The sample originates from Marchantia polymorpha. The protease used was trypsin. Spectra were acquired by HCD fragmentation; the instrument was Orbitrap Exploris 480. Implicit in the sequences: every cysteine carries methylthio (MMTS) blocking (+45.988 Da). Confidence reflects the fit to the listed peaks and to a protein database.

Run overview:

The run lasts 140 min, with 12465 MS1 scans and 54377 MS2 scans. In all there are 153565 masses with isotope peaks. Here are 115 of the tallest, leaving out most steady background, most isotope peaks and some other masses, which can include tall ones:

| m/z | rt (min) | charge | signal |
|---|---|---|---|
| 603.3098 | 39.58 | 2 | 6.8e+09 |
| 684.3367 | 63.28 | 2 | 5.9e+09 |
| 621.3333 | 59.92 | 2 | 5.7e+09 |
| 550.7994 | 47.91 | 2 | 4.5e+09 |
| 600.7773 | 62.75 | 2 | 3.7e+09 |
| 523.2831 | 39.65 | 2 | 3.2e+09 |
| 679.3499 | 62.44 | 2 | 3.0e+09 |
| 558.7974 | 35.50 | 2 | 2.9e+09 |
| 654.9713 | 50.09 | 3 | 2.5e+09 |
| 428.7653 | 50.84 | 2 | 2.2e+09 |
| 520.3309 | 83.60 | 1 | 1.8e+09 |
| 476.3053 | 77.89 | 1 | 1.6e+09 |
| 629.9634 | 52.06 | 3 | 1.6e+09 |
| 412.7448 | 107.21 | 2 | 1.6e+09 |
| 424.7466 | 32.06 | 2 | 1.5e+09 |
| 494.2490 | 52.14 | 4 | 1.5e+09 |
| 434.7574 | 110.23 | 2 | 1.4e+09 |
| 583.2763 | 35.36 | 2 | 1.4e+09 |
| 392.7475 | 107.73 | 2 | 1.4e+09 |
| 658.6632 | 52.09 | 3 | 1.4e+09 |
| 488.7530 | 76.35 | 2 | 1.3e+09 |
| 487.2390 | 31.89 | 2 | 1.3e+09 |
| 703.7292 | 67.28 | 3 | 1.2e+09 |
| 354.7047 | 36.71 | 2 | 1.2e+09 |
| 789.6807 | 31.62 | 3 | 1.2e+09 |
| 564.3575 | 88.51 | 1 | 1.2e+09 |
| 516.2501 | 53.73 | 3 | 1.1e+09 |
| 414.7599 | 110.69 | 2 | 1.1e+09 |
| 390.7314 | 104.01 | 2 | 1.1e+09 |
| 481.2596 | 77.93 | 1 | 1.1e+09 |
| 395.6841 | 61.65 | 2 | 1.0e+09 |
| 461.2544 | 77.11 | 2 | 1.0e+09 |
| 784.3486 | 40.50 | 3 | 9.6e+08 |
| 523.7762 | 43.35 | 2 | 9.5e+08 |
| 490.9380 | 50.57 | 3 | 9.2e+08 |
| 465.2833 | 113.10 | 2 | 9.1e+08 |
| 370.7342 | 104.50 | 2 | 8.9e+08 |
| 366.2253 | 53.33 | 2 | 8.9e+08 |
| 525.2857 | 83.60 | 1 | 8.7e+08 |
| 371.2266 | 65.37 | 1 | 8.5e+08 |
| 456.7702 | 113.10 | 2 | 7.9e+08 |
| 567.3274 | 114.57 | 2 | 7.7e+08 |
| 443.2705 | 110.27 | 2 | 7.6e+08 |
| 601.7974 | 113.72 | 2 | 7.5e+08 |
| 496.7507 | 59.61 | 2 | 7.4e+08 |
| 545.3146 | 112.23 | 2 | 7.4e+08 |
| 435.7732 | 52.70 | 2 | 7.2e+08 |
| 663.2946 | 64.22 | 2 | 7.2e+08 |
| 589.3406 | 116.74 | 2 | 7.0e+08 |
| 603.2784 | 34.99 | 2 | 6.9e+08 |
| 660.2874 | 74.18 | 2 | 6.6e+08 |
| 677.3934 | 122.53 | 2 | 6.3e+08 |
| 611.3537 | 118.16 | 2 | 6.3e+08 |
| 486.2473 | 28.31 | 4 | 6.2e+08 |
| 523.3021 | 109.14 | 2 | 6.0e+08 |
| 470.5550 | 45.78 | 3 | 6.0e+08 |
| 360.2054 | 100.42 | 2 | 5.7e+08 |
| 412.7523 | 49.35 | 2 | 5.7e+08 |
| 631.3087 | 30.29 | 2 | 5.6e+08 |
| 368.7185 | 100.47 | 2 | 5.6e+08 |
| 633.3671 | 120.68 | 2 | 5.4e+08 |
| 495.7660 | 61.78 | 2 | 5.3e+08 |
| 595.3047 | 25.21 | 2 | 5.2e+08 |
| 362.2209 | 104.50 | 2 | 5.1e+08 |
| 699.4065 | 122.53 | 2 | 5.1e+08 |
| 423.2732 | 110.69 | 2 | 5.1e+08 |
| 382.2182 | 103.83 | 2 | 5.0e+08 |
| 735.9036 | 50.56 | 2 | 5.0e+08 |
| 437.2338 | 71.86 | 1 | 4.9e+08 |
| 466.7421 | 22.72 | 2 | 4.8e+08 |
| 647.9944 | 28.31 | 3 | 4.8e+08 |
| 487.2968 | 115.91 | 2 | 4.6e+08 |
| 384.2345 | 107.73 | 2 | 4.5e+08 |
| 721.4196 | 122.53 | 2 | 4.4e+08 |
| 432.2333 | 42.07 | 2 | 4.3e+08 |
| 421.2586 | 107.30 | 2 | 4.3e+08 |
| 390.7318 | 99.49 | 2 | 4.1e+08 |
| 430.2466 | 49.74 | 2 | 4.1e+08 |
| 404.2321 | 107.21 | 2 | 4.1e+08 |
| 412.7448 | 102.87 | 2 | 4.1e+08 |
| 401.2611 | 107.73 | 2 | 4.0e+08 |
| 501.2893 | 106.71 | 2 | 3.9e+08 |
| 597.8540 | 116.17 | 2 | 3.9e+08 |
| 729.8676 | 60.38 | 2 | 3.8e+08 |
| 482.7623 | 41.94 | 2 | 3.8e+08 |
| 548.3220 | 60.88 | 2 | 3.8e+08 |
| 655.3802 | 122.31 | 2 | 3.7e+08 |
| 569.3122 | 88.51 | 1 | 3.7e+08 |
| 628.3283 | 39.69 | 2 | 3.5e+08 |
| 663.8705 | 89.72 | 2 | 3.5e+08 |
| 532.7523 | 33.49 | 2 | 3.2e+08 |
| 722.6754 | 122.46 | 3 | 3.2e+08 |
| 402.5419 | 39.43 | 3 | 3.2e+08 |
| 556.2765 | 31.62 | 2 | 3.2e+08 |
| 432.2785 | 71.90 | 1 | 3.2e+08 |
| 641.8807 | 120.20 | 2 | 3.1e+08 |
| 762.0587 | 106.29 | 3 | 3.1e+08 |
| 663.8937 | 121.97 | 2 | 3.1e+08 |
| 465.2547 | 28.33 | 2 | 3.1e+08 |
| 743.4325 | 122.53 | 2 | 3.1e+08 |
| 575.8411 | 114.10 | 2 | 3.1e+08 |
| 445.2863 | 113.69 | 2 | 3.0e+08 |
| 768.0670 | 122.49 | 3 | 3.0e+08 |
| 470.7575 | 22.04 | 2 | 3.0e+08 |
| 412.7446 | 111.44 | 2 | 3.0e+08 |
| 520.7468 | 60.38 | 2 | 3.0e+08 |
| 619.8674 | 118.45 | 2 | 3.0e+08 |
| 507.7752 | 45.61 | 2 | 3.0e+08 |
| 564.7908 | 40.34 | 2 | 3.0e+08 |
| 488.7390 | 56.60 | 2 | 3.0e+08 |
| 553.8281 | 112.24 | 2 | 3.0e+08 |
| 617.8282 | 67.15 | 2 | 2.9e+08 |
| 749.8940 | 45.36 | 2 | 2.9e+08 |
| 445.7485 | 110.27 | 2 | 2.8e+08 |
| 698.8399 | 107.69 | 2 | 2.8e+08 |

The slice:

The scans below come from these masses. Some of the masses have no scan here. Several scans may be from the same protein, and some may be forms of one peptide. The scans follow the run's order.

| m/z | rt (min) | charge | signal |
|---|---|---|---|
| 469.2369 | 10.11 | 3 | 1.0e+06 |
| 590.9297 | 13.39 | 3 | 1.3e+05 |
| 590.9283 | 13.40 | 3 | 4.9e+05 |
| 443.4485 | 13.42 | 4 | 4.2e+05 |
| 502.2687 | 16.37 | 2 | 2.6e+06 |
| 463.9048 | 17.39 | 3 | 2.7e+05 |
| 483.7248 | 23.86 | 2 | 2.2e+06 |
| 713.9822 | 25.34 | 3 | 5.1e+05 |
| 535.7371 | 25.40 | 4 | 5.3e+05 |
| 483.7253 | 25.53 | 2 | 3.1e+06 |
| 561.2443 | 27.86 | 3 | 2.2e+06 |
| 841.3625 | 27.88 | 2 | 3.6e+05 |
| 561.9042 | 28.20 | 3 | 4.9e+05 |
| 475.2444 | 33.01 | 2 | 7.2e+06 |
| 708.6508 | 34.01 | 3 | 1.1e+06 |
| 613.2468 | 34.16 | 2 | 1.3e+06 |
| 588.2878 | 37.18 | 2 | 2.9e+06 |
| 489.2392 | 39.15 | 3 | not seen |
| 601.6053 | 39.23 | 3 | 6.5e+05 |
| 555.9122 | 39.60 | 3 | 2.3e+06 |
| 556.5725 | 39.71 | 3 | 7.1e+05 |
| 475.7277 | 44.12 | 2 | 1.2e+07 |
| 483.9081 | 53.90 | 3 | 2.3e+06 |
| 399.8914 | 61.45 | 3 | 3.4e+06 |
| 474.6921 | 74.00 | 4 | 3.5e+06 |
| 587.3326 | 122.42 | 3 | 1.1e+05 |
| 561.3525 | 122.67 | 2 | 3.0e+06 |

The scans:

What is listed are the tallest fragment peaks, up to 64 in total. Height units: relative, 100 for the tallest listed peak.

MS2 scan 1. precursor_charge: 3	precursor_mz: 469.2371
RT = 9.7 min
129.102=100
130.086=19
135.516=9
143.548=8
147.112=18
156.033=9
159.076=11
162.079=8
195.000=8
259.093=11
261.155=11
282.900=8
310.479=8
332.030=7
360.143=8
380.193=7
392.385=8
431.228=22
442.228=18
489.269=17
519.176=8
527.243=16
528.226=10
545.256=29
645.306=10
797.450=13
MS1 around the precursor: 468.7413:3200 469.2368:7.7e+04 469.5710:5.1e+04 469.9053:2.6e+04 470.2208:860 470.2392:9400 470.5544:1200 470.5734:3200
Identified fragments: y1 +K (147.112); y2 +N (261.155); y4 +EV (489.269); y7++ +PM[Oxidation]K (431.228); b5 (545.256); y1-H2O (129.102); y1-NH3 (130.086); y7-CH4SO (797.450); b5-H2O (527.243); b5-NH3 (528.226)
Proposed sequence: KGTEEPM[Oxidation]KEVNK
ID confidence: 0.90

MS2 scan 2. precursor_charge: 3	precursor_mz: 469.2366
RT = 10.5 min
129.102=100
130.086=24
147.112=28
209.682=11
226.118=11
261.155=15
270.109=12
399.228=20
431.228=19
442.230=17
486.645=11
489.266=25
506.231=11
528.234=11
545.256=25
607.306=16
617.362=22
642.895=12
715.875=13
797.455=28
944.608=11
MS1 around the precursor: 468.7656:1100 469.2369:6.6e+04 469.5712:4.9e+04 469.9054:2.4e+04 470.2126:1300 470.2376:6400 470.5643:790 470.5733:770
The same precursor as scan 1. Recurring here: scan 1's b5, y1, y2, y4 and y7++.
Identified fragments: y1 +K (147.112); y2 +N (261.155); y4 +EV (489.266); y5 +K (617.362); y7++ +PM[Oxidation] (431.228); b5 (545.256); y1-H2O (129.102); y1-NH3 (130.086); y7-CH4SO (797.455); y7-CH4SO++ (399.228); b5-NH3 (528.234)
Proposed sequence: KGTEEPM[Oxidation]KEVNK
ID confidence: 0.90

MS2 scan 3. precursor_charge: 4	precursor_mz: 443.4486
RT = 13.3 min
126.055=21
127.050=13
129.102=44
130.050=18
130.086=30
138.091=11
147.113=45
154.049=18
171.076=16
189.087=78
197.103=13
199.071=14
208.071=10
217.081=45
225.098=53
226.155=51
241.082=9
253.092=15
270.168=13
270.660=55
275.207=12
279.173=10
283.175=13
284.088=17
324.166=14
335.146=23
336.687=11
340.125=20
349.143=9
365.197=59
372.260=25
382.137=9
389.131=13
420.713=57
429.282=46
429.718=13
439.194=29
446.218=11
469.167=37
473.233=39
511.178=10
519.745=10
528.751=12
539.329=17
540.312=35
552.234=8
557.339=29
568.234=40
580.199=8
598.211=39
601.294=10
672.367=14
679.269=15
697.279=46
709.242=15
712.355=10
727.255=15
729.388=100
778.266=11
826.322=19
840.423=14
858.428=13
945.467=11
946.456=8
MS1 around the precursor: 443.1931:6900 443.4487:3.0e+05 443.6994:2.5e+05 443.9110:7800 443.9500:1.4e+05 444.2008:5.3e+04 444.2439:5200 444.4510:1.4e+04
Identified fragments: y1 +K (147.113); y2 +K (275.207); y3 +P (372.260); y4 +G (429.282); y5 +Q (557.339); y5++ (279.173); y6 +D (672.367); y6++ (336.687); y7 +G (729.388); y7++ (365.197); y8 +E (858.428); y8++ (429.718); y9 +S (945.467); y9++ (473.233); b3 +VSH (324.166); b4 +D (439.194); b5 +E (568.234); b6 +E (697.279); b6++ (349.143); b7 +E (826.322); y1-H2O (129.102); y1-NH3 (130.086); y5-NH3 (540.312); y5-NH3++ (270.660); y7-NH3 (712.355); y8-H2O (840.423); y8-H2O++ (420.713); y10-H2O++ (528.751); b6-H2O (679.269); internal ES-CO (189.087); internal SH-CO (197.103); internal ES-H2O (199.071); internal ES (217.081); internal SH (225.098); internal PK (226.155); internal HD (253.092); internal GPK (283.175); internal SHD (340.125); internal HDE (382.137); internal SEGD (389.131); internal SHDE (469.167); internal HDEE (511.178)
Proposed sequence: VSHDEEESEGDQGPKK
ID confidence: 0.99

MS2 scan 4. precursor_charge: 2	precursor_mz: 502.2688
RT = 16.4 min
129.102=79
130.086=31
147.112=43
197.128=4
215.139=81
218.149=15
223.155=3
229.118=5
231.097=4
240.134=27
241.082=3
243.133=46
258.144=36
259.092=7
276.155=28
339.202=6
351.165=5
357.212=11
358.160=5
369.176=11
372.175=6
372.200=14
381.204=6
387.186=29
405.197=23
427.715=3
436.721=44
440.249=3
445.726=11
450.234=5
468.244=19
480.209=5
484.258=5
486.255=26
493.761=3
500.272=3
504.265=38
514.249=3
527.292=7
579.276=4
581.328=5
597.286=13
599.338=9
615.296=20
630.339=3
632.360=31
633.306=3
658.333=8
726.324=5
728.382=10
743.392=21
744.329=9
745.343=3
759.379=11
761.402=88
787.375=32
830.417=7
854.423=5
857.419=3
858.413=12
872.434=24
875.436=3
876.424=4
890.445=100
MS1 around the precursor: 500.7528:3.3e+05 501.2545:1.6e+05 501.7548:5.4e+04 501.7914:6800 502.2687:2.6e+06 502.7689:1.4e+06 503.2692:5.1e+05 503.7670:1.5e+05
Identified fragments: y1 +K (147.112); y2 +E (276.155); y3 +E (405.197); y4 +V (504.265); y5 +K (632.360); y6 +E (761.402); y6++ (381.204); y7 +E (890.445); y7++ (445.726); b2 +IE (243.133); b3 +E (372.175); b4 +K (500.272); b5 +V (599.338); b6 +E (728.382); b7 +E (857.419); y1-H2O (129.102); y1-NH3 (130.086); y2-H2O (258.144); y3-H2O (387.186); y4-H2O (486.255); y6-H2O (743.392); y6-H2O++ (372.200); y7-H2O (872.434); y7-H2O++ (436.721); b5-H2O (581.328); a2 (215.139); internal VE (229.118); internal EE-CO (231.097); internal EE-H2O (241.082); internal EE (259.092); internal EKV-H2O (339.202); internal EKV (357.212); internal VEE (358.160)
Proposed sequence: IEEKVEEK
ID confidence: 0.99

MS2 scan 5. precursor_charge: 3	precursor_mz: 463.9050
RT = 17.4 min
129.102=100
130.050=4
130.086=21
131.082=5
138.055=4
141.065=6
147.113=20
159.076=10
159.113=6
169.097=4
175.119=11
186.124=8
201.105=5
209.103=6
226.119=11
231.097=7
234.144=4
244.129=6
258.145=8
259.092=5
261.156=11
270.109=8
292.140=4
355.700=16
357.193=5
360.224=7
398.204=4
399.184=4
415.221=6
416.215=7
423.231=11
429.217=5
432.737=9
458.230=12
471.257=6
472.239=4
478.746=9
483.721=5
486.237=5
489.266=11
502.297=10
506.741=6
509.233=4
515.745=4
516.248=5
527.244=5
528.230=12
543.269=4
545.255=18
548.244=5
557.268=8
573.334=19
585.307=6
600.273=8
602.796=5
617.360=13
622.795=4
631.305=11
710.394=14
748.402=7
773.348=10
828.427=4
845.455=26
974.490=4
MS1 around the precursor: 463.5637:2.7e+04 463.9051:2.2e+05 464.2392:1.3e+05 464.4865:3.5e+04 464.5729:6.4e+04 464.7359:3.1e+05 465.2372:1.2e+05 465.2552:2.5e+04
Against scan 2, the neutral mass is about 15.99 Da lighter. Recurring here: scan 2's b5, y1, y2, y4 and y5. Shifted by that mass, divided by the ion's charge: scan 2's y7++ to 423.231.
Identified fragments: y1 +K (147.113); y2 +N (261.156); y2++ (131.082); y3 +V (360.224); y4 +E (489.266); y5 +K (617.360); y6 +M (748.402); y7 +P (845.455); y7++ (423.231); y8 +E (974.490); y10++ +TE (602.796); y11++ +G (631.305); b2 +KG (186.124); b4 +TE (416.215); b5 +E (545.255); b7 +PM (773.348); b9++ +KE (515.745); y1-H2O (129.102); y1-NH3 (130.086); y2-NH3 (244.129); y4-H2O (471.257); y4-NH3 (472.239); y7-NH3 (828.427); y8-H2O++ (478.746); y9-H2O++ (543.269); y11-NH3++ (622.795); b2-NH3 (169.097); b4-H2O (398.204); b4-NH3 (399.184); b5-H2O (527.244); b5-NH3 (528.230); b9-H2O++ (506.741); parent-NH3+++ (458.230); internal GT-H2O (141.065); internal GT (159.076); internal TE (231.097); internal KE (258.145); internal EE (259.092); internal PMK (357.193); internal EPMK (486.237); internal PMKEV (585.307); b9++ M+1 (516.248)
Proposed sequence: KGTEEPMKEVNK
ID confidence: 0.99

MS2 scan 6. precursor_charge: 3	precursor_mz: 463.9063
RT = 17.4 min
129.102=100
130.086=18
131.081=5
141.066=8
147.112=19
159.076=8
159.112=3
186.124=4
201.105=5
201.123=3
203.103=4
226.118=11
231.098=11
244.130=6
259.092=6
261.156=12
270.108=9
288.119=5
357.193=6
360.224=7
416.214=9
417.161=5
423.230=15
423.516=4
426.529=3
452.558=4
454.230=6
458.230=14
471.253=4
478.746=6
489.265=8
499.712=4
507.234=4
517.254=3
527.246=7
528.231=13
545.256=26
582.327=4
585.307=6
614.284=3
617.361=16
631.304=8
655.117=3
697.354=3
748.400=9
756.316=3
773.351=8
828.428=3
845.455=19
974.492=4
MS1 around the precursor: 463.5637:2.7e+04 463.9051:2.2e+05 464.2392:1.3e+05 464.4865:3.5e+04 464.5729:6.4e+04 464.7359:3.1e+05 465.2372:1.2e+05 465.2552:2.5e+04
Same precursor as scan 5 and at about the same time. Recurring here: that scan's y3, y4, y5, y6, y7, y7++, y8 and y11++.
Identified fragments: y1 +K (147.112); y2 +N (261.156); y2++ (131.081); y3 +V (360.224); y4 +E (489.265); y5 +K (617.361); y6 +M (748.400); y7 +P (845.455); y7++ (423.230); y8 +E (974.492); y11++ +GTE (631.304); b2 +KG (186.124); b4 +TE (416.214); b5 +E (545.256); b7 +PM (773.351); y1-H2O (129.102); y1-NH3 (130.086); y2-NH3 (244.130); y4-H2O (471.253); y7-NH3 (828.428); y8-H2O++ (478.746); b5-H2O (527.246); b5-NH3 (528.231); b7-NH3 (756.316); b9-NH3++ (507.234); parent-NH3+++ (458.230); internal GT-H2O (141.066); internal GT (159.076); internal TE-CO (203.103); internal TE (231.098); internal EE (259.092); internal GTE-H2O (270.108); internal GTE (288.119); internal PMK (357.193); internal GTEE (417.161); internal PMKEV (585.307)
Proposed sequence: KGTEEPMKEVNK
ID confidence: 0.99

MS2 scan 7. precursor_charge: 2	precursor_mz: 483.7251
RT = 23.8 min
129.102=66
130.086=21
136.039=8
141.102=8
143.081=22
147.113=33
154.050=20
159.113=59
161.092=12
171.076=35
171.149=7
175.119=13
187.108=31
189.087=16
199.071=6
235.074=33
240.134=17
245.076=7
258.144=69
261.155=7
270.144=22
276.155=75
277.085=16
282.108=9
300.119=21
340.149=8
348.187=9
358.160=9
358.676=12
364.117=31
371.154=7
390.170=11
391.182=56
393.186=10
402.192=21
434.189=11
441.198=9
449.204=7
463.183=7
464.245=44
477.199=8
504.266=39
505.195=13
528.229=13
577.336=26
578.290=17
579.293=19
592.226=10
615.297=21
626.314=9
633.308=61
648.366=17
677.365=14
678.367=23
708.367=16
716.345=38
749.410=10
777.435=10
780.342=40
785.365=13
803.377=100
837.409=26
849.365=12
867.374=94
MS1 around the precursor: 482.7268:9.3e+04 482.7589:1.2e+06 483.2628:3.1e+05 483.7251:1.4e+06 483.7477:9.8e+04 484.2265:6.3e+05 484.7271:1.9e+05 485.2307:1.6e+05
Identified fragments: y1 +K (147.113); y2 +E (276.155); y3 +D (391.182); y4 +I (504.266); y5 +E (633.308); y6 +M[Oxidation] (780.342); y7 +S (867.374); y7++ (434.189); b2 +VS (187.108); b4 +M[Oxidation]E (463.183); y1-H2O (129.102); y1-NH3 (130.086); y2-H2O (258.144); y5-H2O (615.297); y6-CH4SO (716.345); y7-CH4SO (803.377); y7-H2O (849.365); y7-CH4SO++ (402.192); b3-CH4SO (270.144); a2 (159.113); internal SM[Oxidation] (235.074); internal DE (245.076); internal M[Oxidation]E (277.085); internal EID-H2O (340.149); internal EID (358.160); internal SM[Oxidation]E (364.117); internal M[Oxidation]EI (390.170); internal SM[Oxidation]EI (477.199); internal M[Oxidation]EID (505.195)
Proposed sequence: VSM[Oxidation]EIDEK
ID confidence: 0.99

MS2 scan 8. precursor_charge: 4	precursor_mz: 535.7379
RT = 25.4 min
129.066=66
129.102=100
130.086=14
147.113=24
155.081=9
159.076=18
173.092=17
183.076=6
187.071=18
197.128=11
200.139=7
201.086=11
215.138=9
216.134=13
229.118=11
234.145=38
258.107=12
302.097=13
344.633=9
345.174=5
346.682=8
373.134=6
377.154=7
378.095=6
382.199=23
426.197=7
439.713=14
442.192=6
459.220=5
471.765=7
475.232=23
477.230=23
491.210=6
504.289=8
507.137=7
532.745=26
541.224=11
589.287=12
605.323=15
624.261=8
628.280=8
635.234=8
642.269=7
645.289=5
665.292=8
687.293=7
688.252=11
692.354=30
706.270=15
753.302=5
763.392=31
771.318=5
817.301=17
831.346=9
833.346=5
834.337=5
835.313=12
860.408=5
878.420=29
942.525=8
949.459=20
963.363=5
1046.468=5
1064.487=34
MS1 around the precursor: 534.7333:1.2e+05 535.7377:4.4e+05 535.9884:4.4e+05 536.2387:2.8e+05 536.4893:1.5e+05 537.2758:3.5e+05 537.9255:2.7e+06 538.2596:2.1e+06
Identified fragments: y1 +K (147.113); y2 +S (234.145); y4 +NE (477.230); y5 +K (605.323); y6 +S (692.354); y6++ (346.682); y7 +A (763.392); y7++ (382.199); y8 +D (878.420); y8++ (439.713); y9 +A (949.459); y9++ (475.232); y10 +D (1064.487); y10++ (532.745); y11++ +I (589.287); y17+++ (628.280); b2 +GA (129.066); b3 +E (258.107); b7 (687.293); b9 +M[Oxidation]E (963.363); y1-H2O (129.102); y1-NH3 (130.086); y2-H2O (216.134); y3-H2O (345.174); y3-H2O++ (173.092); y4-H2O (459.220); y8-H2O (860.408); y10-H2O (1046.468); y12-NH3++ (645.289); y15-H2O++ (833.346); b8-NH3 (817.301); internal AS (159.076); internal AE-H2O (183.076); internal DA (187.071); internal AK (200.139); internal AE (201.086); internal ID (229.118); internal DAD (302.097); internal DADA (373.134); internal DDM[Oxidation] (378.095); internal DDM[Oxidation]E (507.137)
Proposed sequence: GAEAKDDM[Oxidation]EIDADASKNESK
ID confidence: 0.99

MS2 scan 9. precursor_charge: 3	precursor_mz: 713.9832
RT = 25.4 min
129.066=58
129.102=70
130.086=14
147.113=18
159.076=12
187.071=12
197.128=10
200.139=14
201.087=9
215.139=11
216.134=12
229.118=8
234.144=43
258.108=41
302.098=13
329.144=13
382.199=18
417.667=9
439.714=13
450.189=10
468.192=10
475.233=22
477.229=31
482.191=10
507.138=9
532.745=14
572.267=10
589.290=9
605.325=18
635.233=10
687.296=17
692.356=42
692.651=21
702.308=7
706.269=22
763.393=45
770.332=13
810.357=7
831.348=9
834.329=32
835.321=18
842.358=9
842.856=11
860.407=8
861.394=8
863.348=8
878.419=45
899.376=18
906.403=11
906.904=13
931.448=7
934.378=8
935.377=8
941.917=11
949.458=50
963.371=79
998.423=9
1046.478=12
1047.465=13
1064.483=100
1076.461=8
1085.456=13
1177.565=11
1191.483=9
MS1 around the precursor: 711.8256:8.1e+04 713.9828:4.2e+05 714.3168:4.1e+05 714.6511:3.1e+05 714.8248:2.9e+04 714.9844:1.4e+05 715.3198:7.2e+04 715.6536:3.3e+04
Same neutral mass as scan 8, at another charge and at about the same time. The peaks in common include that scan's y7++, y8, y8++, y9, y9++, y10, y10++ and y11++.
Identified fragments: y1 +K (147.113); y2 +S (234.144); y4 +NE (477.229); y5 +K (605.325); y6 +S (692.356); y7 +A (763.393); y7++ (382.199); y8 +D (878.419); y8++ (439.714); y9 +A (949.458); y9++ (475.233); y10 +D (1064.483); y10++ (532.745); y11 +I (1177.565); y11++ (589.290); y15++ (842.358); y16++ +K (906.403); y17++ +A (941.917); b2 +GA (129.066); b3 +E (258.108); b4 +A (329.144); b6 +KD (572.267); b7 +D (687.296); b8 +M[Oxidation] (834.329); b8++ (417.667); b9 +E (963.371); b9++ (482.191); b10 +I (1076.461); b11 +D (1191.483); y1-H2O (129.102); y1-NH3 (130.086); y2-H2O (216.134); y8-H2O (860.407); y8-NH3 (861.394); y9-H2O (931.448); y10-H2O (1046.478); y10-NH3 (1047.465); y15-CH4SO++ (810.357); b8-CH4SO (770.332); b9-CH4SO (899.376); a9 (935.377); parent-CH4SO+++ (692.651); internal AS (159.076); internal DA (187.071); internal AK (200.139); internal AE (201.087); internal ID (229.118); internal DAD (302.098); internal DDM[Oxidation]E (507.138); y15++ M+1 (842.856); y16++ M+1 (906.904)
Proposed sequence: GAEAKDDM[Oxidation]EIDADASKNESK
ID confidence: 0.99

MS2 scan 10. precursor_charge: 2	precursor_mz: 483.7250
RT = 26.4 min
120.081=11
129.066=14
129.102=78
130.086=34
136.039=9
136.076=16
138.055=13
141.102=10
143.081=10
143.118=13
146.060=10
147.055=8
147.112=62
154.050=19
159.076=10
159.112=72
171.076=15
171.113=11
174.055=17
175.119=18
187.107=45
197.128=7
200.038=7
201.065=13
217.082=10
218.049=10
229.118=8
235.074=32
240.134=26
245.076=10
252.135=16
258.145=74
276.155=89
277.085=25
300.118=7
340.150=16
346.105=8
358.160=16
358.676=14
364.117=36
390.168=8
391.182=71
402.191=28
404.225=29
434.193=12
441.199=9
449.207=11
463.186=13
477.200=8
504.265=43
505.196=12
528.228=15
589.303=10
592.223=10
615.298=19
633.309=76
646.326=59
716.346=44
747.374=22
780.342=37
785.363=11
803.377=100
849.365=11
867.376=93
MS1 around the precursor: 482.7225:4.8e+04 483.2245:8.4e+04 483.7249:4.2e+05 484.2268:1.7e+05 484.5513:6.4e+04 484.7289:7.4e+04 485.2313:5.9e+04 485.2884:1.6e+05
The same precursor as scan 7, but 3 min later. Recurring here: scan 7's y1, y2, y3, y4, y5, y6, y7 and y7++.
Identified fragments: y1 +K (147.112); y2 +E (276.155); y3 +D (391.182); y4 +I (504.265); y5 +E (633.309); y6 +M[Oxidation] (780.342); y7 +S (867.376); y7++ (434.193); b2 +VS (187.107); b4 +M[Oxidation]E (463.186); y1-H2O (129.102); y1-NH3 (130.086); y2-H2O (258.145); y5-H2O (615.298); y6-CH4SO (716.346); y7-CH4SO (803.377); y7-H2O (849.365); y7-CH4SO++ (402.191); a2 (159.112); internal DE-CO (217.082); internal ID (229.118); internal SM[Oxidation] (235.074); internal DE (245.076); internal M[Oxidation]E (277.085); internal EID-H2O (340.150); internal SM[Oxidation]E-H2O (346.105); internal EID (358.160); internal SM[Oxidation]E (364.117); internal M[Oxidation]EI (390.168); internal SM[Oxidation]EI (477.200); internal M[Oxidation]EID (505.196)
Proposed sequence: VSM[Oxidation]EIDEK
ID confidence: 0.99

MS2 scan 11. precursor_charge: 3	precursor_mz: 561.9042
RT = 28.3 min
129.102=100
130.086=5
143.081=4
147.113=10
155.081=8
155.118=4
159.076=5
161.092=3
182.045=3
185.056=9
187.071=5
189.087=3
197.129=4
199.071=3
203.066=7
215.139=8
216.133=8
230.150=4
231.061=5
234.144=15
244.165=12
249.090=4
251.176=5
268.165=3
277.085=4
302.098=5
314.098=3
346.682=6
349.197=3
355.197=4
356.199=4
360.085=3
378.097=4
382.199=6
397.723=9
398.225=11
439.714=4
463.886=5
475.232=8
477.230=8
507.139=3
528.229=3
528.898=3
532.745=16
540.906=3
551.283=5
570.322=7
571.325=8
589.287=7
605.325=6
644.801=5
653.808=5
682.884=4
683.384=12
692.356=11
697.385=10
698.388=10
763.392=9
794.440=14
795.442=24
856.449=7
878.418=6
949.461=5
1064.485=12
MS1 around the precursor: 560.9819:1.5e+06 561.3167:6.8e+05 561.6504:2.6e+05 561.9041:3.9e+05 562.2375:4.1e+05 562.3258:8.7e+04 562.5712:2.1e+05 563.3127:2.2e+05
Relative to scan 8, this peptide measures about 456.23 Da lighter. Recurring here: scan 8's y7++, y8, y8++, y9, y9++, y10, y10++ and y11++. Shifted by that mass: scan 8's b7 to 231.061 (b2 here), b9 to 507.139 (b4 here).
Identified fragments: y1 +K (147.113); y2 +S (234.144); y4 +NE (477.230); y5 +K (605.325); y6 +S (692.356); y6++ (346.682); y7 +A (763.392); y7++ (382.199); y8 +D (878.418); y8++ (439.714); y9 +A (949.461); y9++ (475.232); y10 +D (1064.485); y10++ (532.745); y11++ +I (589.287); y12++ +E (653.808); b2 +DD (231.061); b3 +M[Oxidation] (378.097); b4 +E (507.139); y1-H2O (129.102); y1-NH3 (130.086); y2-H2O (216.133); y12-H2O++ (644.801); b3-CH4SO (314.098); b3-H2O (360.085); a2 (203.066); internal DAD (302.098)
Proposed sequence: DDM[Oxidation]EIDADASKNESK
ID confidence: 0.99

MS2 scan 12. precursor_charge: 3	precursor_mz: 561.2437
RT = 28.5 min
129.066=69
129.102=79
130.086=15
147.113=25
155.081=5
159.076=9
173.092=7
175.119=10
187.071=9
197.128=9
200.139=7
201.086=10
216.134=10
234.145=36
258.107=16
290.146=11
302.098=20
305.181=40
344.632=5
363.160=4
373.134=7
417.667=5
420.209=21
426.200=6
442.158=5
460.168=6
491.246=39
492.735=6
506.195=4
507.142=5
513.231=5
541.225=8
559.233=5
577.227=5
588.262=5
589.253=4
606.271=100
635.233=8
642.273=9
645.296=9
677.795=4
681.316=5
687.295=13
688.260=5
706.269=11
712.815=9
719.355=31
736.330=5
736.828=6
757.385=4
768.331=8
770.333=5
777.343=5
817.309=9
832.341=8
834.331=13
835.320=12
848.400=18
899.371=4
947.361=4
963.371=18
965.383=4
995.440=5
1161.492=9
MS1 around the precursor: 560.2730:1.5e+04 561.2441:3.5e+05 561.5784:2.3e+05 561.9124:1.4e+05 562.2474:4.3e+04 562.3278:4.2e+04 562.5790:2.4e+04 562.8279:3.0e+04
Relative to scan 8, this peptide measures about 458.21 Da lighter. Recurring here: that scan's b2, b3, b7, b9, y1 and y2. Moved by the same mass: that scan's y7 to 305.181 (y3 here), y8 to 420.209 (y4 here), y9 to 491.246 (y5 here), y10 to 606.271 (y6 here).
Identified fragments: y1 +K (147.113); y2 +S (234.145); y3 +A (305.181); y4 +D (420.209); y5 +A (491.246); y6 +D (606.271); y7 +I (719.355); y8 +E (848.400); y9 +M[Oxidation] (995.440); y13++ (712.815); b2 +GA (129.066); b3 +E (258.107); b7 (687.295); b8 +M[Oxidation] (834.331); b8++ (417.667); b9 +E (963.371); y1-H2O (129.102); y1-NH3 (130.086); y2-H2O (216.134); y6-H2O (588.262); y11-CH4SO (1161.492); y14-H2O++ (768.331); b8-CH4SO (770.333); b8-NH3 (817.309); b9-CH4SO (899.371); internal AS (159.076); internal AE-CO (173.092); internal DA (187.071); internal AK (200.139); internal AE (201.086); internal DAD (302.098); internal DADA (373.134); internal KDDM[Oxidation] (506.195); internal DDM[Oxidation]E (507.142)
Proposed sequence: GAEAKDDM[Oxidation]EIDADASK
ID confidence: 0.99

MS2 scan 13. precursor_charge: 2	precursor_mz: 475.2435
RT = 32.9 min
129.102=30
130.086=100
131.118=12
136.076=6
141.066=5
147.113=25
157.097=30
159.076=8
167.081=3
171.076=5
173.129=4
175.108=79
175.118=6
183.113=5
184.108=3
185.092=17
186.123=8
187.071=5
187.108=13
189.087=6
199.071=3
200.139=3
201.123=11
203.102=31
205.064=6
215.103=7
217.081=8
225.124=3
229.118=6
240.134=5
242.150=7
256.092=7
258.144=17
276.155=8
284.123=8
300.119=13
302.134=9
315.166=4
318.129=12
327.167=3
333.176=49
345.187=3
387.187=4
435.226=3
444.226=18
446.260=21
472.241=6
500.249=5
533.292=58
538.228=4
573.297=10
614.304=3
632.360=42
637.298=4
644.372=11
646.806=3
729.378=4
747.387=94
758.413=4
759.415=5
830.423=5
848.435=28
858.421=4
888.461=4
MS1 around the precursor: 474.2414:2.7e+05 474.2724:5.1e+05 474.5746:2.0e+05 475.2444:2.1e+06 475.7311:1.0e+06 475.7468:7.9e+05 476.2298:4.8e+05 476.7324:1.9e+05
Identified fragments: y1 +K (147.113); y2 +E (276.155); y3 +G (333.176); y4 +L (446.260); y5 +S (533.292); y6 +V (632.360); y7 +D (747.387); y8 +T (848.435); b2 +TT (203.102); b3 +D (318.129); y1-H2O (129.102); y1-NH3 (130.086); y2-H2O (258.144); y3-H2O (315.166); y7-H2O (729.378); y8-H2O (830.423); b2-H2O (185.092); b3-H2O (300.119); a2 (175.108); internal GE-CO (159.076); internal SL-CO (173.129); internal SL-H2O (183.113); internal GE (187.071); internal VS (187.108); internal TD-CO (189.087); internal TD-H2O (199.071); internal SL (201.123); internal DV (215.103); internal TD (217.081); internal DVS-H2O (284.123); internal DVS (302.134); internal SLGE (387.187)
Proposed sequence: TTDVSLGEK
ID confidence: 0.99

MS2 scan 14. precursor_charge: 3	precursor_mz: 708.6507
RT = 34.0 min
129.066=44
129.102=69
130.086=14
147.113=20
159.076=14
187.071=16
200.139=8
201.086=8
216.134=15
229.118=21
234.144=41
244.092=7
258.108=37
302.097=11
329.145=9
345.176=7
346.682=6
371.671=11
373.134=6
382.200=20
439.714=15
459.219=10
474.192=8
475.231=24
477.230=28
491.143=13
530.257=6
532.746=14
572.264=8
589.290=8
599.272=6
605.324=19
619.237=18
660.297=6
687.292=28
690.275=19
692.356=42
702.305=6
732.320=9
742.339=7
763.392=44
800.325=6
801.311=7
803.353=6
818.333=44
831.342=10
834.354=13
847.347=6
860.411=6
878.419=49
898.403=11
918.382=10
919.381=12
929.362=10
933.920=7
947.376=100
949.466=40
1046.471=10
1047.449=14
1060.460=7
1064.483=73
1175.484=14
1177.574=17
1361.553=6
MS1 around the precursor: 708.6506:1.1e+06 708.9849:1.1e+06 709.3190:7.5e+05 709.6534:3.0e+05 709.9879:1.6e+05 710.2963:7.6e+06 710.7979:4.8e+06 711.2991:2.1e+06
Relative to scan 8, this peptide measures about 15.99 Da lighter. The peaks in common include scan 8's y7++, y8, y8++, y9, y9++, y10, y10++ and y11++. Moved by the same mass: scan 8's b9 to 947.376.
Identified fragments: y1 +K (147.113); y2 +S (234.144); y4 +NE (477.230); y5 +K (605.324); y6 +S (692.356); y6++ (346.682); y7 +A (763.392); y7++ (382.200); y8 +D (878.419); y8++ (439.714); y9 +A (949.466); y9++ (475.231); y10 +D (1064.483); y10++ (532.746); y11 +I (1177.574); y11++ (589.290); y15++ (834.354); y16++ +K (898.403); y17++ +A (933.920); b2 +GA (129.066); b3 +E (258.108); b4 +A (329.145); b6 +KD (572.264); b7 +D (687.292); b8 +M (818.333); b9 +E (947.376); b9++ (474.192); b10 +I (1060.460); b11 +D (1175.484); b13 +AD (1361.553); y1-H2O (129.102); y1-NH3 (130.086); y2-H2O (216.134); y3-H2O (345.176); y4-H2O (459.219); y8-H2O (860.411); y10-H2O (1046.471); y10-NH3 (1047.449); b8-H2O (800.325); b8-NH3 (801.311); b9-H2O (929.362); a9 (919.381); internal AS (159.076); internal DA (187.071); internal AK (200.139); internal AE (201.086); internal ID (229.118); internal NE (244.092); internal DAD (302.097); internal DADA (373.134); internal DDME (491.143)
Proposed sequence: GAEAKDDMEIDADASKNESK
ID confidence: 0.99

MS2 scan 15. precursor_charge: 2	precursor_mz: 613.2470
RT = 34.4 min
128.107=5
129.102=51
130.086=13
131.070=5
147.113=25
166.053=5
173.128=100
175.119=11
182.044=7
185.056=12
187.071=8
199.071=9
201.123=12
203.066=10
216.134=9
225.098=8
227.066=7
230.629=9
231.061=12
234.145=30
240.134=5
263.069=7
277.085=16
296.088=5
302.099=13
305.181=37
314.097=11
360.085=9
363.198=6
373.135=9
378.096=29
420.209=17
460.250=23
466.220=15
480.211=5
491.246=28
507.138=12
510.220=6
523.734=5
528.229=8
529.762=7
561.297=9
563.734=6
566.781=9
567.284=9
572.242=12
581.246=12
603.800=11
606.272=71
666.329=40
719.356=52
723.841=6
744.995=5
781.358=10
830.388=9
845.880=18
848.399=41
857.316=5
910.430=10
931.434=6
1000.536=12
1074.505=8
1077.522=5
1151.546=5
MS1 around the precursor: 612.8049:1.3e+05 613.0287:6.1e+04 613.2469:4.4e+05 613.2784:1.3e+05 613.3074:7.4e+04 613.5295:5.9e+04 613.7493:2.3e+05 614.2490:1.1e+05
Against scan 12, this peptide measures about 456.23 Da lighter. Shared peaks include that scan's y1, y2, y3, y4, y5, y6, y7 and y8. Moved by the same mass: that scan's b7 to 231.061 (b2 here), b8 to 378.096 (b3 here), b9 to 507.138 (b4 here).
Identified fragments: y1 +K (147.113); y2 +S (234.145); y3 +A (305.181); y4 +D (420.209); y5 +A (491.246); y6 +D (606.272); y7 +I (719.356); y8 +E (848.399); b2 +DD (231.061); b3 +M[Oxidation] (378.096); b4 +E (507.138); y1-H2O (129.102); y1-NH3 (130.086); y2-H2O (216.134); y8-H2O (830.388); y9-CH4SO (931.434); b3-CH4SO (314.097); b3-H2O (360.085); b8-CH4SO (857.316); a2 (203.066); parent-CH4SO++ (581.246); internal DA (187.071); internal DM[Oxidation] (263.069); internal M[Oxidation]E (277.085); internal DAD (302.099); internal DADA (373.135)
Proposed sequence: DDM[Oxidation]EIDADASK
ID confidence: 0.99
Likely co-fragmented peptide: SIEDGEKEDDTRPASEETPSTR (4+, m/z 613.03): y1 (175.119); b2 (201.123); y3 (363.198); y4 (460.250); y5 (561.297); y10 (1074.505)

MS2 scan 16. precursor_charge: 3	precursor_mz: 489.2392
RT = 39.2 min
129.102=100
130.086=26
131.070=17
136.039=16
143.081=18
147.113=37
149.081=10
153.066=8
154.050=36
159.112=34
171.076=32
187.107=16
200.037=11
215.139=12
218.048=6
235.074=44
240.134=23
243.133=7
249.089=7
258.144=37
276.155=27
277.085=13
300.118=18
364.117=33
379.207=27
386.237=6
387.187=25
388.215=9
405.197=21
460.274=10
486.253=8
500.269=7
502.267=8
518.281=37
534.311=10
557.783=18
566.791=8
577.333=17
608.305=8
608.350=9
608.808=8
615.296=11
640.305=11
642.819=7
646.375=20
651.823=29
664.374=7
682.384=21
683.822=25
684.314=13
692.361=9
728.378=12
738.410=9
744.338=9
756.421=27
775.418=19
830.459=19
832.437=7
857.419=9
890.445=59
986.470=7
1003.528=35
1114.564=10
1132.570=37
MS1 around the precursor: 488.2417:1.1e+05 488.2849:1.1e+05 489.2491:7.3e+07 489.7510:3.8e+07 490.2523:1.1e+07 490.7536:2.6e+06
Relative to scan 7, this peptide measures about 499.26 Da heavier. Shared peaks include scan 7's b2, y1 and y2. Moved by the same mass, divided by the ion's charge: that scan's y3 to 890.445 (y7 here), y4 to 1003.528 (y8 here), y5 to 1132.570 (y9 here), y7++ to 683.822 (y11++ here).
Identified fragments: y1 +K (147.113); y2 +E (276.155); y3 +E (405.197); y4 +I (518.281); y5 +K (646.375); y6 +E (775.418); y6++ (388.215); y7 +D (890.445); y8 +I (1003.528); y8++ (502.267); y9 +E (1132.570); y9++ (566.791); y10++ +M[Oxidation] (640.305); y11++ +S (683.822); b2 +VS (187.107); y1-H2O (129.102); y1-NH3 (130.086); y2-H2O (258.144); y3-H2O (387.187); y4-H2O (500.269); y6-H2O++ (379.207); y9-H2O (1114.564); y9-H2O++ (557.783); y10-CH4SO++ (608.305); y11-CH4SO++ (651.823); a2 (159.112); internal EI-CO (215.139); internal SM[Oxidation] (235.074); internal EI (243.133); internal M[Oxidation]E-CO (249.089); internal M[Oxidation]E (277.085); internal SM[Oxidation]E (364.117); internal IDEK (486.253); y10-CH4SO++ M+1 (608.808)
Proposed sequence: VSM[Oxidation]EIDEKIEEK
ID confidence: 0.99

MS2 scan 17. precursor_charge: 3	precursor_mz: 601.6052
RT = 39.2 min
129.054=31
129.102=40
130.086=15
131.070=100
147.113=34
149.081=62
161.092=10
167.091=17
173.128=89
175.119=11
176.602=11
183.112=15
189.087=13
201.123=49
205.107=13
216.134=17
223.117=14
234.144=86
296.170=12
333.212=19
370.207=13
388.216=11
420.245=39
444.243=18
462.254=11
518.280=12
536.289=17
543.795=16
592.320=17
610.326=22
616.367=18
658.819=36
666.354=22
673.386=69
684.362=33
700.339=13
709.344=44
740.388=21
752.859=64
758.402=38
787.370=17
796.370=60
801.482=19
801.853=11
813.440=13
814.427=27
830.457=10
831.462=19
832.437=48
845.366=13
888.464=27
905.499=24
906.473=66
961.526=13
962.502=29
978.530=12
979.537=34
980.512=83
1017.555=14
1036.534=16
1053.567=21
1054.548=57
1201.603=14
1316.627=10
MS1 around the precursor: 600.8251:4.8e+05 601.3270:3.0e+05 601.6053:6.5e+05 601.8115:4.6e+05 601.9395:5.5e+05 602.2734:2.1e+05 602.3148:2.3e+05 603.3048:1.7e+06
Identified fragments: y1 +K (147.113); y2 +S (234.144); y3 +V (333.212); y4 +S (420.245); y6 +PV (616.367); y7 +G (673.386); y8 +K (801.482); y10 +SE (1017.555); y15++ (801.853); y16++ +S (845.366); b2 +LS (201.123); y1-H2O (129.102); y1-NH3 (130.086); y2-H2O (216.134); y11-H3PO4++ (543.795); y12-H3PO4 (1201.603); y13-H3PO4 (1316.627); y13-H3PO4++ (658.819); y14-H3PO4++ (709.344); y15-H3PO4++ (752.859); y16-H3PO4++ (796.370); b2-H2O (183.112); a2 (173.128); internal ST-CO (161.092); internal ST (189.087)
Proposed sequence: LSSTDDS[Phospho]SEKGPVSVSK
ID confidence: 0.90
Next best: LSSTDDSS[Phospho]EKGPVSVSK [0.05]

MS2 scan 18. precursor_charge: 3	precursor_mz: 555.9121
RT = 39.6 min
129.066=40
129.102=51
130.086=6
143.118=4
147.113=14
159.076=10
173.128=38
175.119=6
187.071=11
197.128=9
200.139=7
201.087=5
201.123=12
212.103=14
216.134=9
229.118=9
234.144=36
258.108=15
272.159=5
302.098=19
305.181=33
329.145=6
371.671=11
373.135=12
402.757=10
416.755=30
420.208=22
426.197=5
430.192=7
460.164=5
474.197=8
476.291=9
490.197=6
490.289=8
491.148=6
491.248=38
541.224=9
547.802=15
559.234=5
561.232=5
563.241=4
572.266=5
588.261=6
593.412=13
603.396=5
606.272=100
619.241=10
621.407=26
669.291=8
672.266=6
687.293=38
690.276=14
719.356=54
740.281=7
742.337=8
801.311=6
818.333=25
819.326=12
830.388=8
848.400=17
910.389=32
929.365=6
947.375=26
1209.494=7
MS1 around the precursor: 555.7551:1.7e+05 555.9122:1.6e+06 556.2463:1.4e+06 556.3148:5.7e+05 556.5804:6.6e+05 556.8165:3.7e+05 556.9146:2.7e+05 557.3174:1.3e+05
Compared with scan 12, the neutral mass is about 15.99 Da lighter. The peaks in common include scan 12's y1, y2, y3, y4, y5, y6, y7 and y8. Shifted by that mass: scan 12's b8 to 818.333, b9 to 947.375.
Identified fragments: y1 +K (147.113); y2 +S (234.144); y3 +A (305.181); y4 +D (420.208); y5 +A (491.248); y6 +D (606.272); y7 +I (719.356); y8 +E (848.400); y11 +DDM (1209.494); y12++ +K (669.291); b2 +GA (129.066); b3 +E (258.108); b4 +A (329.145); b6 +KD (572.266); b7 +D (687.293); b8 +M (818.333); b9 +E (947.375); y1-H2O (129.102); y1-NH3 (130.086); y2-H2O (216.134); y6-H2O (588.261); y8-H2O (830.388); b8-NH3 (801.311); b9-H2O (929.365); internal AS (159.076); internal DA (187.071); internal AK (200.139); internal AE (201.087); internal ID-CO (201.123); internal ID (229.118); internal DAD (302.098); internal DADA (373.135); internal AKDD (430.192); internal KDDM (490.197)
Proposed sequence: GAEAKDDMEIDADASK
ID confidence: 0.99

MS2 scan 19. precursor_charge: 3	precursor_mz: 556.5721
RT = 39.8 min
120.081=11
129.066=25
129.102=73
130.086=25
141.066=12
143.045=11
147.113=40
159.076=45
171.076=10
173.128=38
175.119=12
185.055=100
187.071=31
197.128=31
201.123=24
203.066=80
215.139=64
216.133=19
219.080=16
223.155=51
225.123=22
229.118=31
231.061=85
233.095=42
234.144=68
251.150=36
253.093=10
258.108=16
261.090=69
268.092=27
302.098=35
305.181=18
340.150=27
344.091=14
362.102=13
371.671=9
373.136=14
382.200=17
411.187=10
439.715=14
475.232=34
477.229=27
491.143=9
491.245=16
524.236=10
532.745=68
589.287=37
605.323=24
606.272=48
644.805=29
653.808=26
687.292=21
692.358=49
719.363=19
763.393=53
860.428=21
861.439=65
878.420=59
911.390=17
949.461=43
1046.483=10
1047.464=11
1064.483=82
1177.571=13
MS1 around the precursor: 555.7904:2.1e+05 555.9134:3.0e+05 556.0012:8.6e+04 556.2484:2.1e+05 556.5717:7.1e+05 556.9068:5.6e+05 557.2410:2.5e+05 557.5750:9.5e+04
Relative to scan 11, the neutral mass is about 16.00 Da lighter. Recurring here: that scan's y8, y8++, y9, y9++, y10, y10++, y11++ and y12++. Moved by the same mass: scan 11's b3 to 362.102, b4 to 491.143.
Identified fragments: y1 +K (147.113); y2 +S (234.144); y4 +NE (477.229); y5 +K (605.323); y6 +S (692.358); y7 +A (763.393); y7++ (382.200); y8 +D (878.420); y8++ (439.715); y9 +A (949.461); y9++ (475.232); y10 +D (1064.483); y10++ (532.745); y11 +I (1177.571); y11++ (589.287); y12++ +E (653.808); b2 +DD (231.061); b3 +M (362.102); b4 +E (491.143); y1-H2O (129.102); y1-NH3 (130.086); y2-H2O (216.133); y10-H2O (1046.483); y10-NH3 (1047.464); y10-NH3++ (524.236); y12-H2O++ (644.805); b3-H2O (344.091); a2 (203.066); internal AS-H2O (141.066); internal AS (159.076); internal DA (187.071); internal ID-CO (201.123); internal ID (229.118); internal ME-CO (233.095); internal ADA (258.108); internal ME (261.090); internal DAD (302.098); internal DADA (373.136)
Proposed sequence: DDMEIDADASKNESK
ID confidence: 0.99

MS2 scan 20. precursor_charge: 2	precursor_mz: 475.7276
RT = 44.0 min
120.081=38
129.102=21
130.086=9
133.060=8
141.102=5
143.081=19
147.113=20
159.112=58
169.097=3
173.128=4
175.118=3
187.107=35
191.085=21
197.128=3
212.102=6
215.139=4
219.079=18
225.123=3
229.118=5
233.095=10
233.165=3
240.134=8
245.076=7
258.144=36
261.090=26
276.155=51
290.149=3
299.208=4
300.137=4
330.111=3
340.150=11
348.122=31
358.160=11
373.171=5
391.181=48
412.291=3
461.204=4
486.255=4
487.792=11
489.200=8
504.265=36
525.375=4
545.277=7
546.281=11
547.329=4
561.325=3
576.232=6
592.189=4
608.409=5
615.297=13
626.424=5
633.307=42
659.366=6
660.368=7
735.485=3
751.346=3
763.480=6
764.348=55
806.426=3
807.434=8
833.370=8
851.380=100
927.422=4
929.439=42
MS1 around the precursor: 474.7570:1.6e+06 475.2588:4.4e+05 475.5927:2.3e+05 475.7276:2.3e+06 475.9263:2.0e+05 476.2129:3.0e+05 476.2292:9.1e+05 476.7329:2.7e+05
Compared with scan 10, the neutral mass is about 15.99 Da lighter. The peaks in common include scan 10's b2, y1, y2, y3, y4 and y5. Shifted by that mass: that scan's y6 to 764.348, y7 to 851.380.
Identified fragments: y1 +K (147.113); y2 +E (276.155); y3 +D (391.181); y4 +I (504.265); y5 +E (633.307); y6 +M (764.348); y7 +S (851.380); b2 +VS (187.107); y1-H2O (129.102); y1-NH3 (130.086); y2-H2O (258.144); y3-H2O (373.171); y4-H2O (486.255); y5-H2O (615.297); y7-H2O (833.370); b2-H2O (169.097); b3-H2O (300.137); a2 (159.112); a3 (290.149); internal SM-CO (191.085); internal SM (219.079); internal ID (229.118); internal ME-CO (233.095); internal DE (245.076); internal ME (261.090); internal SME-H2O (330.111); internal EID-H2O (340.150); internal SME (348.122); internal EID (358.160); internal SMEI (461.204); internal MEID (489.200)
Proposed sequence: VSMEIDEK
ID confidence: 0.99

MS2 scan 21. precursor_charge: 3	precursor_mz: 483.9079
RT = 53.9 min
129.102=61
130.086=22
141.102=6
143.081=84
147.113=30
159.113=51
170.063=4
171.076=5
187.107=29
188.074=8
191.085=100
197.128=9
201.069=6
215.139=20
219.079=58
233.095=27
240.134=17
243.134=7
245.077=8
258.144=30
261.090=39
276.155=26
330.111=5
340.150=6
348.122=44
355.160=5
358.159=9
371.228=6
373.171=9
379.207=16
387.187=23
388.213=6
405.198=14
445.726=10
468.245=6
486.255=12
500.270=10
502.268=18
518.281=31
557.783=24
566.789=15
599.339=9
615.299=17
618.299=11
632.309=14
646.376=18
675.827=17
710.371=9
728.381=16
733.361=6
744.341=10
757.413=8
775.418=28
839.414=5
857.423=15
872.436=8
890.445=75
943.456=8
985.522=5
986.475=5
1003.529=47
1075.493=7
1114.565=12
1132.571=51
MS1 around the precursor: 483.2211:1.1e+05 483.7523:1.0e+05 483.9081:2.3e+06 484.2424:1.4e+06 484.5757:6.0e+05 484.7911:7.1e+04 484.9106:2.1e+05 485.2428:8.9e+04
Against scan 16, this peptide measures about 15.99 Da lighter. The peaks in common include that scan's y5, y6, y6++, y7, y8, y8++, y9 and y9++. Shifted by that mass, divided by the ion's charge: scan 16's y10++ to 632.309, y11++ to 675.827.
Identified fragments: y1 +K (147.113); y2 +E (276.155); y3 +E (405.198); y4 +I (518.281); y5 +K (646.376); y6 +E (775.418); y6++ (388.213); y7 +D (890.445); y7++ (445.726); y8 +I (1003.529); y8++ (502.268); y9 +E (1132.571); y9++ (566.789); y10++ +M (632.309); y11++ +S (675.827); b2 +VS (187.107); y1-H2O (129.102); y1-NH3 (130.086); y2-H2O (258.144); y3-H2O (387.187); y4-H2O (500.270); y6-H2O (757.413); y6-H2O++ (379.207); y7-H2O (872.436); y8-H2O (985.522); y9-H2O (1114.565); y9-H2O++ (557.783); a2 (159.113); internal SM-CO (191.085); internal SM-H2O (201.069); internal EI-CO (215.139); internal SM (219.079); internal ME-CO (233.095); internal EI (243.134); internal DE (245.077); internal ME (261.090); internal SME-H2O (330.111); internal EID-H2O (340.150); internal SME (348.122); internal DEK-H2O (355.160); internal EID (358.159); internal EKI (371.228); internal DEK (373.171); internal IDEK (486.255)
Proposed sequence: VSMEIDEKIEEK
ID confidence: 0.99

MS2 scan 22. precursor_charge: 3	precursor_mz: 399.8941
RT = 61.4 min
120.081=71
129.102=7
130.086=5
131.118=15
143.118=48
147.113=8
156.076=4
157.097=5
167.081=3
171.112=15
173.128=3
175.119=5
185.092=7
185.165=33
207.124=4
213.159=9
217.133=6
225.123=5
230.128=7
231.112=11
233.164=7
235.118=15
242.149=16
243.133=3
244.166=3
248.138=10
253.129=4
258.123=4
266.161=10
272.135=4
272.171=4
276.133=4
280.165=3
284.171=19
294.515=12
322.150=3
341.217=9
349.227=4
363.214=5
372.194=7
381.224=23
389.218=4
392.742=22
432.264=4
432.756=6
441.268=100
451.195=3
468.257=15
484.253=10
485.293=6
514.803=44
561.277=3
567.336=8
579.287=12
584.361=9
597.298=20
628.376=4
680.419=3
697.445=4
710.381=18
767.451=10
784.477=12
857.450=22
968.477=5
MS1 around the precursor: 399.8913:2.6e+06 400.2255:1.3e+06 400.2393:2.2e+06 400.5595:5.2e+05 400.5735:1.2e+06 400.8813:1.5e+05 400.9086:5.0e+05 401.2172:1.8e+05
Identified fragments: y1 +K (147.113); y2 +H (284.171); y3 +P (381.224); y4 +S (468.257); y5 +E (597.298); y6 +L (710.381); y7 +F (857.450); b2 +VL (213.159); b3 +Q (341.217); y1-H2O (129.102); y1-NH3 (130.086); y2-H2O (266.161); y3-H2O (363.214); y5-H2O (579.287); y8-NH3 (968.477); y8-H2O++ (484.253); a2 (185.165); internal SPH (322.150); internal LQF (389.218); internal ESPH (451.195); immonium F (120.081)
Proposed sequence: VLQFLESPHK
ID confidence: 0.90

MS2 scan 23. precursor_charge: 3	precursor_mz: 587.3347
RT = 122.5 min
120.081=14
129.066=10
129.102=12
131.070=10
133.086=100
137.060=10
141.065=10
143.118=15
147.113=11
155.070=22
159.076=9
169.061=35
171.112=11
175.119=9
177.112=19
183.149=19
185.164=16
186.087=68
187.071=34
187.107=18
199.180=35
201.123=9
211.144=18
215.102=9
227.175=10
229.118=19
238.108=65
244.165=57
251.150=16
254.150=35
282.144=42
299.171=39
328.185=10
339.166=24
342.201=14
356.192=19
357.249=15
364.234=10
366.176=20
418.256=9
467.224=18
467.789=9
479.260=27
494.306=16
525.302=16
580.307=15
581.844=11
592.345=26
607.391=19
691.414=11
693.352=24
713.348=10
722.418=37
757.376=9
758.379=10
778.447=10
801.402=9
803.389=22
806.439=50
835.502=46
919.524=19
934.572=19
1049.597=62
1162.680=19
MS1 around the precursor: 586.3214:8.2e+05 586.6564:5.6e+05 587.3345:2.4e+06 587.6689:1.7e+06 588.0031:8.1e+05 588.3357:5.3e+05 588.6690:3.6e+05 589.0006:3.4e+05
Identified fragments: y1 +K (147.113); y2 +P (244.165); y3 +L (357.249); y4 +H (494.306); y5 +L (607.391); y6 +D (722.418); y7 +L (835.502); y7++ (418.256); y8 +V (934.572); y8++ (467.789); y9 +D (1049.597); y9++ (525.302); y10 +I (1162.680); y10++ (581.844); b2 +EG (187.071); y1-H2O (129.102); b2-H2O (169.061); b3-H2O (282.144); b4-H2O (339.166); b5-H2O (467.224); b6-H2O (580.307); a2 (159.076); internal LGQ (299.171); internal IDV (328.185); internal LID (342.201); internal GLGQ (356.192); internal LHL (364.234); internal DLH (366.176); internal LDLH (479.260)
Proposed sequence: EGLGQLIDVLDLHLPK
ID confidence: 0.99

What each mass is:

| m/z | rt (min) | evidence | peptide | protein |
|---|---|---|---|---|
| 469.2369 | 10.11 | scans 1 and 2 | KGTEEPM[Oxidation]KEVNK | DEK-C domain-containing protein (A0A176VFR9) |
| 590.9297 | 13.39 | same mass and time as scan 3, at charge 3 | VSHDEEESEGDQGPKK | DEK-C domain-containing protein (A0A176VFR9) |
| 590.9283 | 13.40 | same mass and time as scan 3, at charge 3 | VSHDEEESEGDQGPKK | DEK-C domain-containing protein (A0A176VFR9) |
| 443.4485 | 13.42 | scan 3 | VSHDEEESEGDQGPKK | DEK-C domain-containing protein (A0A176VFR9) |
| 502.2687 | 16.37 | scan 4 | IEEKVEEK | DEK-C domain-containing protein (A0A176VFR9) |
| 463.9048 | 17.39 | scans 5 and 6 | KGTEEPMKEVNK | DEK-C domain-containing protein (A0A176VFR9) |
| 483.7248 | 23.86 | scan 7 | VSM[Oxidation]EIDEK | DEK-C domain-containing protein (A0A176VFR9) |
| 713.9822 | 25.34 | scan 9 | GAEAKDDM[Oxidation]EIDADASKNESK | DEK-C domain-containing protein (A0A176VFR9) |
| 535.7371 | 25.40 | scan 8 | GAEAKDDM[Oxidation]EIDADASKNESK | DEK-C domain-containing protein (A0A176VFR9) |
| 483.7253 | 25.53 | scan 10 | VSM[Oxidation]EIDEK | DEK-C domain-containing protein (A0A176VFR9) |
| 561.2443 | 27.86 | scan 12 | GAEAKDDM[Oxidation]EIDADASK | DEK-C domain-containing protein (A0A176VFR9) |
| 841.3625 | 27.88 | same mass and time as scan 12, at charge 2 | GAEAKDDM[Oxidation]EIDADASK | DEK-C domain-containing protein (A0A176VFR9) |
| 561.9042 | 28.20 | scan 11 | DDM[Oxidation]EIDADASKNESK | DEK-C domain-containing protein (A0A176VFR9) |
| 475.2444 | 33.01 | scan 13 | TTDVSLGEK | DEK-C domain-containing protein (A0A176VFR9) |
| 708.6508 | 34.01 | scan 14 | GAEAKDDMEIDADASKNESK | DEK-C domain-containing protein (A0A176VFR9) |
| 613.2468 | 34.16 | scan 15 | DDM[Oxidation]EIDADASK | DEK-C domain-containing protein (A0A176VFR9) |
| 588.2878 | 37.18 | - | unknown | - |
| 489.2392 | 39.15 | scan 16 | VSM[Oxidation]EIDEKIEEK | DEK-C domain-containing protein (A0A176VFR9) |
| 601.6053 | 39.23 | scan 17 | LSSTDDS[Phospho]SEKGPVSVSK (site uncertain) | DEK-C domain-containing protein (A0A176VFR9) |
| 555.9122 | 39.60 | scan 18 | GAEAKDDMEIDADASK | DEK-C domain-containing protein (A0A176VFR9) |
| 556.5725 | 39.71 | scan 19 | DDMEIDADASKNESK | DEK-C domain-containing protein (A0A176VFR9) |
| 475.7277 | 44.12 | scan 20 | VSMEIDEK | DEK-C domain-containing protein (A0A176VFR9) |
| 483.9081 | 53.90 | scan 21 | VSMEIDEKIEEK | DEK-C domain-containing protein (A0A176VFR9) |
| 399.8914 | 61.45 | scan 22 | VLQFLESPHK | DEK-C domain-containing protein (A0A176VFR9) |
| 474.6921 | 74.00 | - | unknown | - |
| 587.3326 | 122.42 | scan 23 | EGLGQLIDVLDLHLPK | DEK-C domain-containing protein (A0A176VFR9) |
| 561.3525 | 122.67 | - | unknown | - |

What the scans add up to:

- Scans 1, 2, 3, 4, 5, 6, 7, 8, 9, 10, 11, 12, 13, 14, 15, 16, 17, 18, 19, 20, 21, 22 and 23: 13 peptides of DEK-C domain-containing protein (AXG93_2958s1190, A0A176VFR9). These scans cover residues 27-43, 76-87, 122-141, 149-164, 335-350, 361-379 and 494-509 of its 798 residues.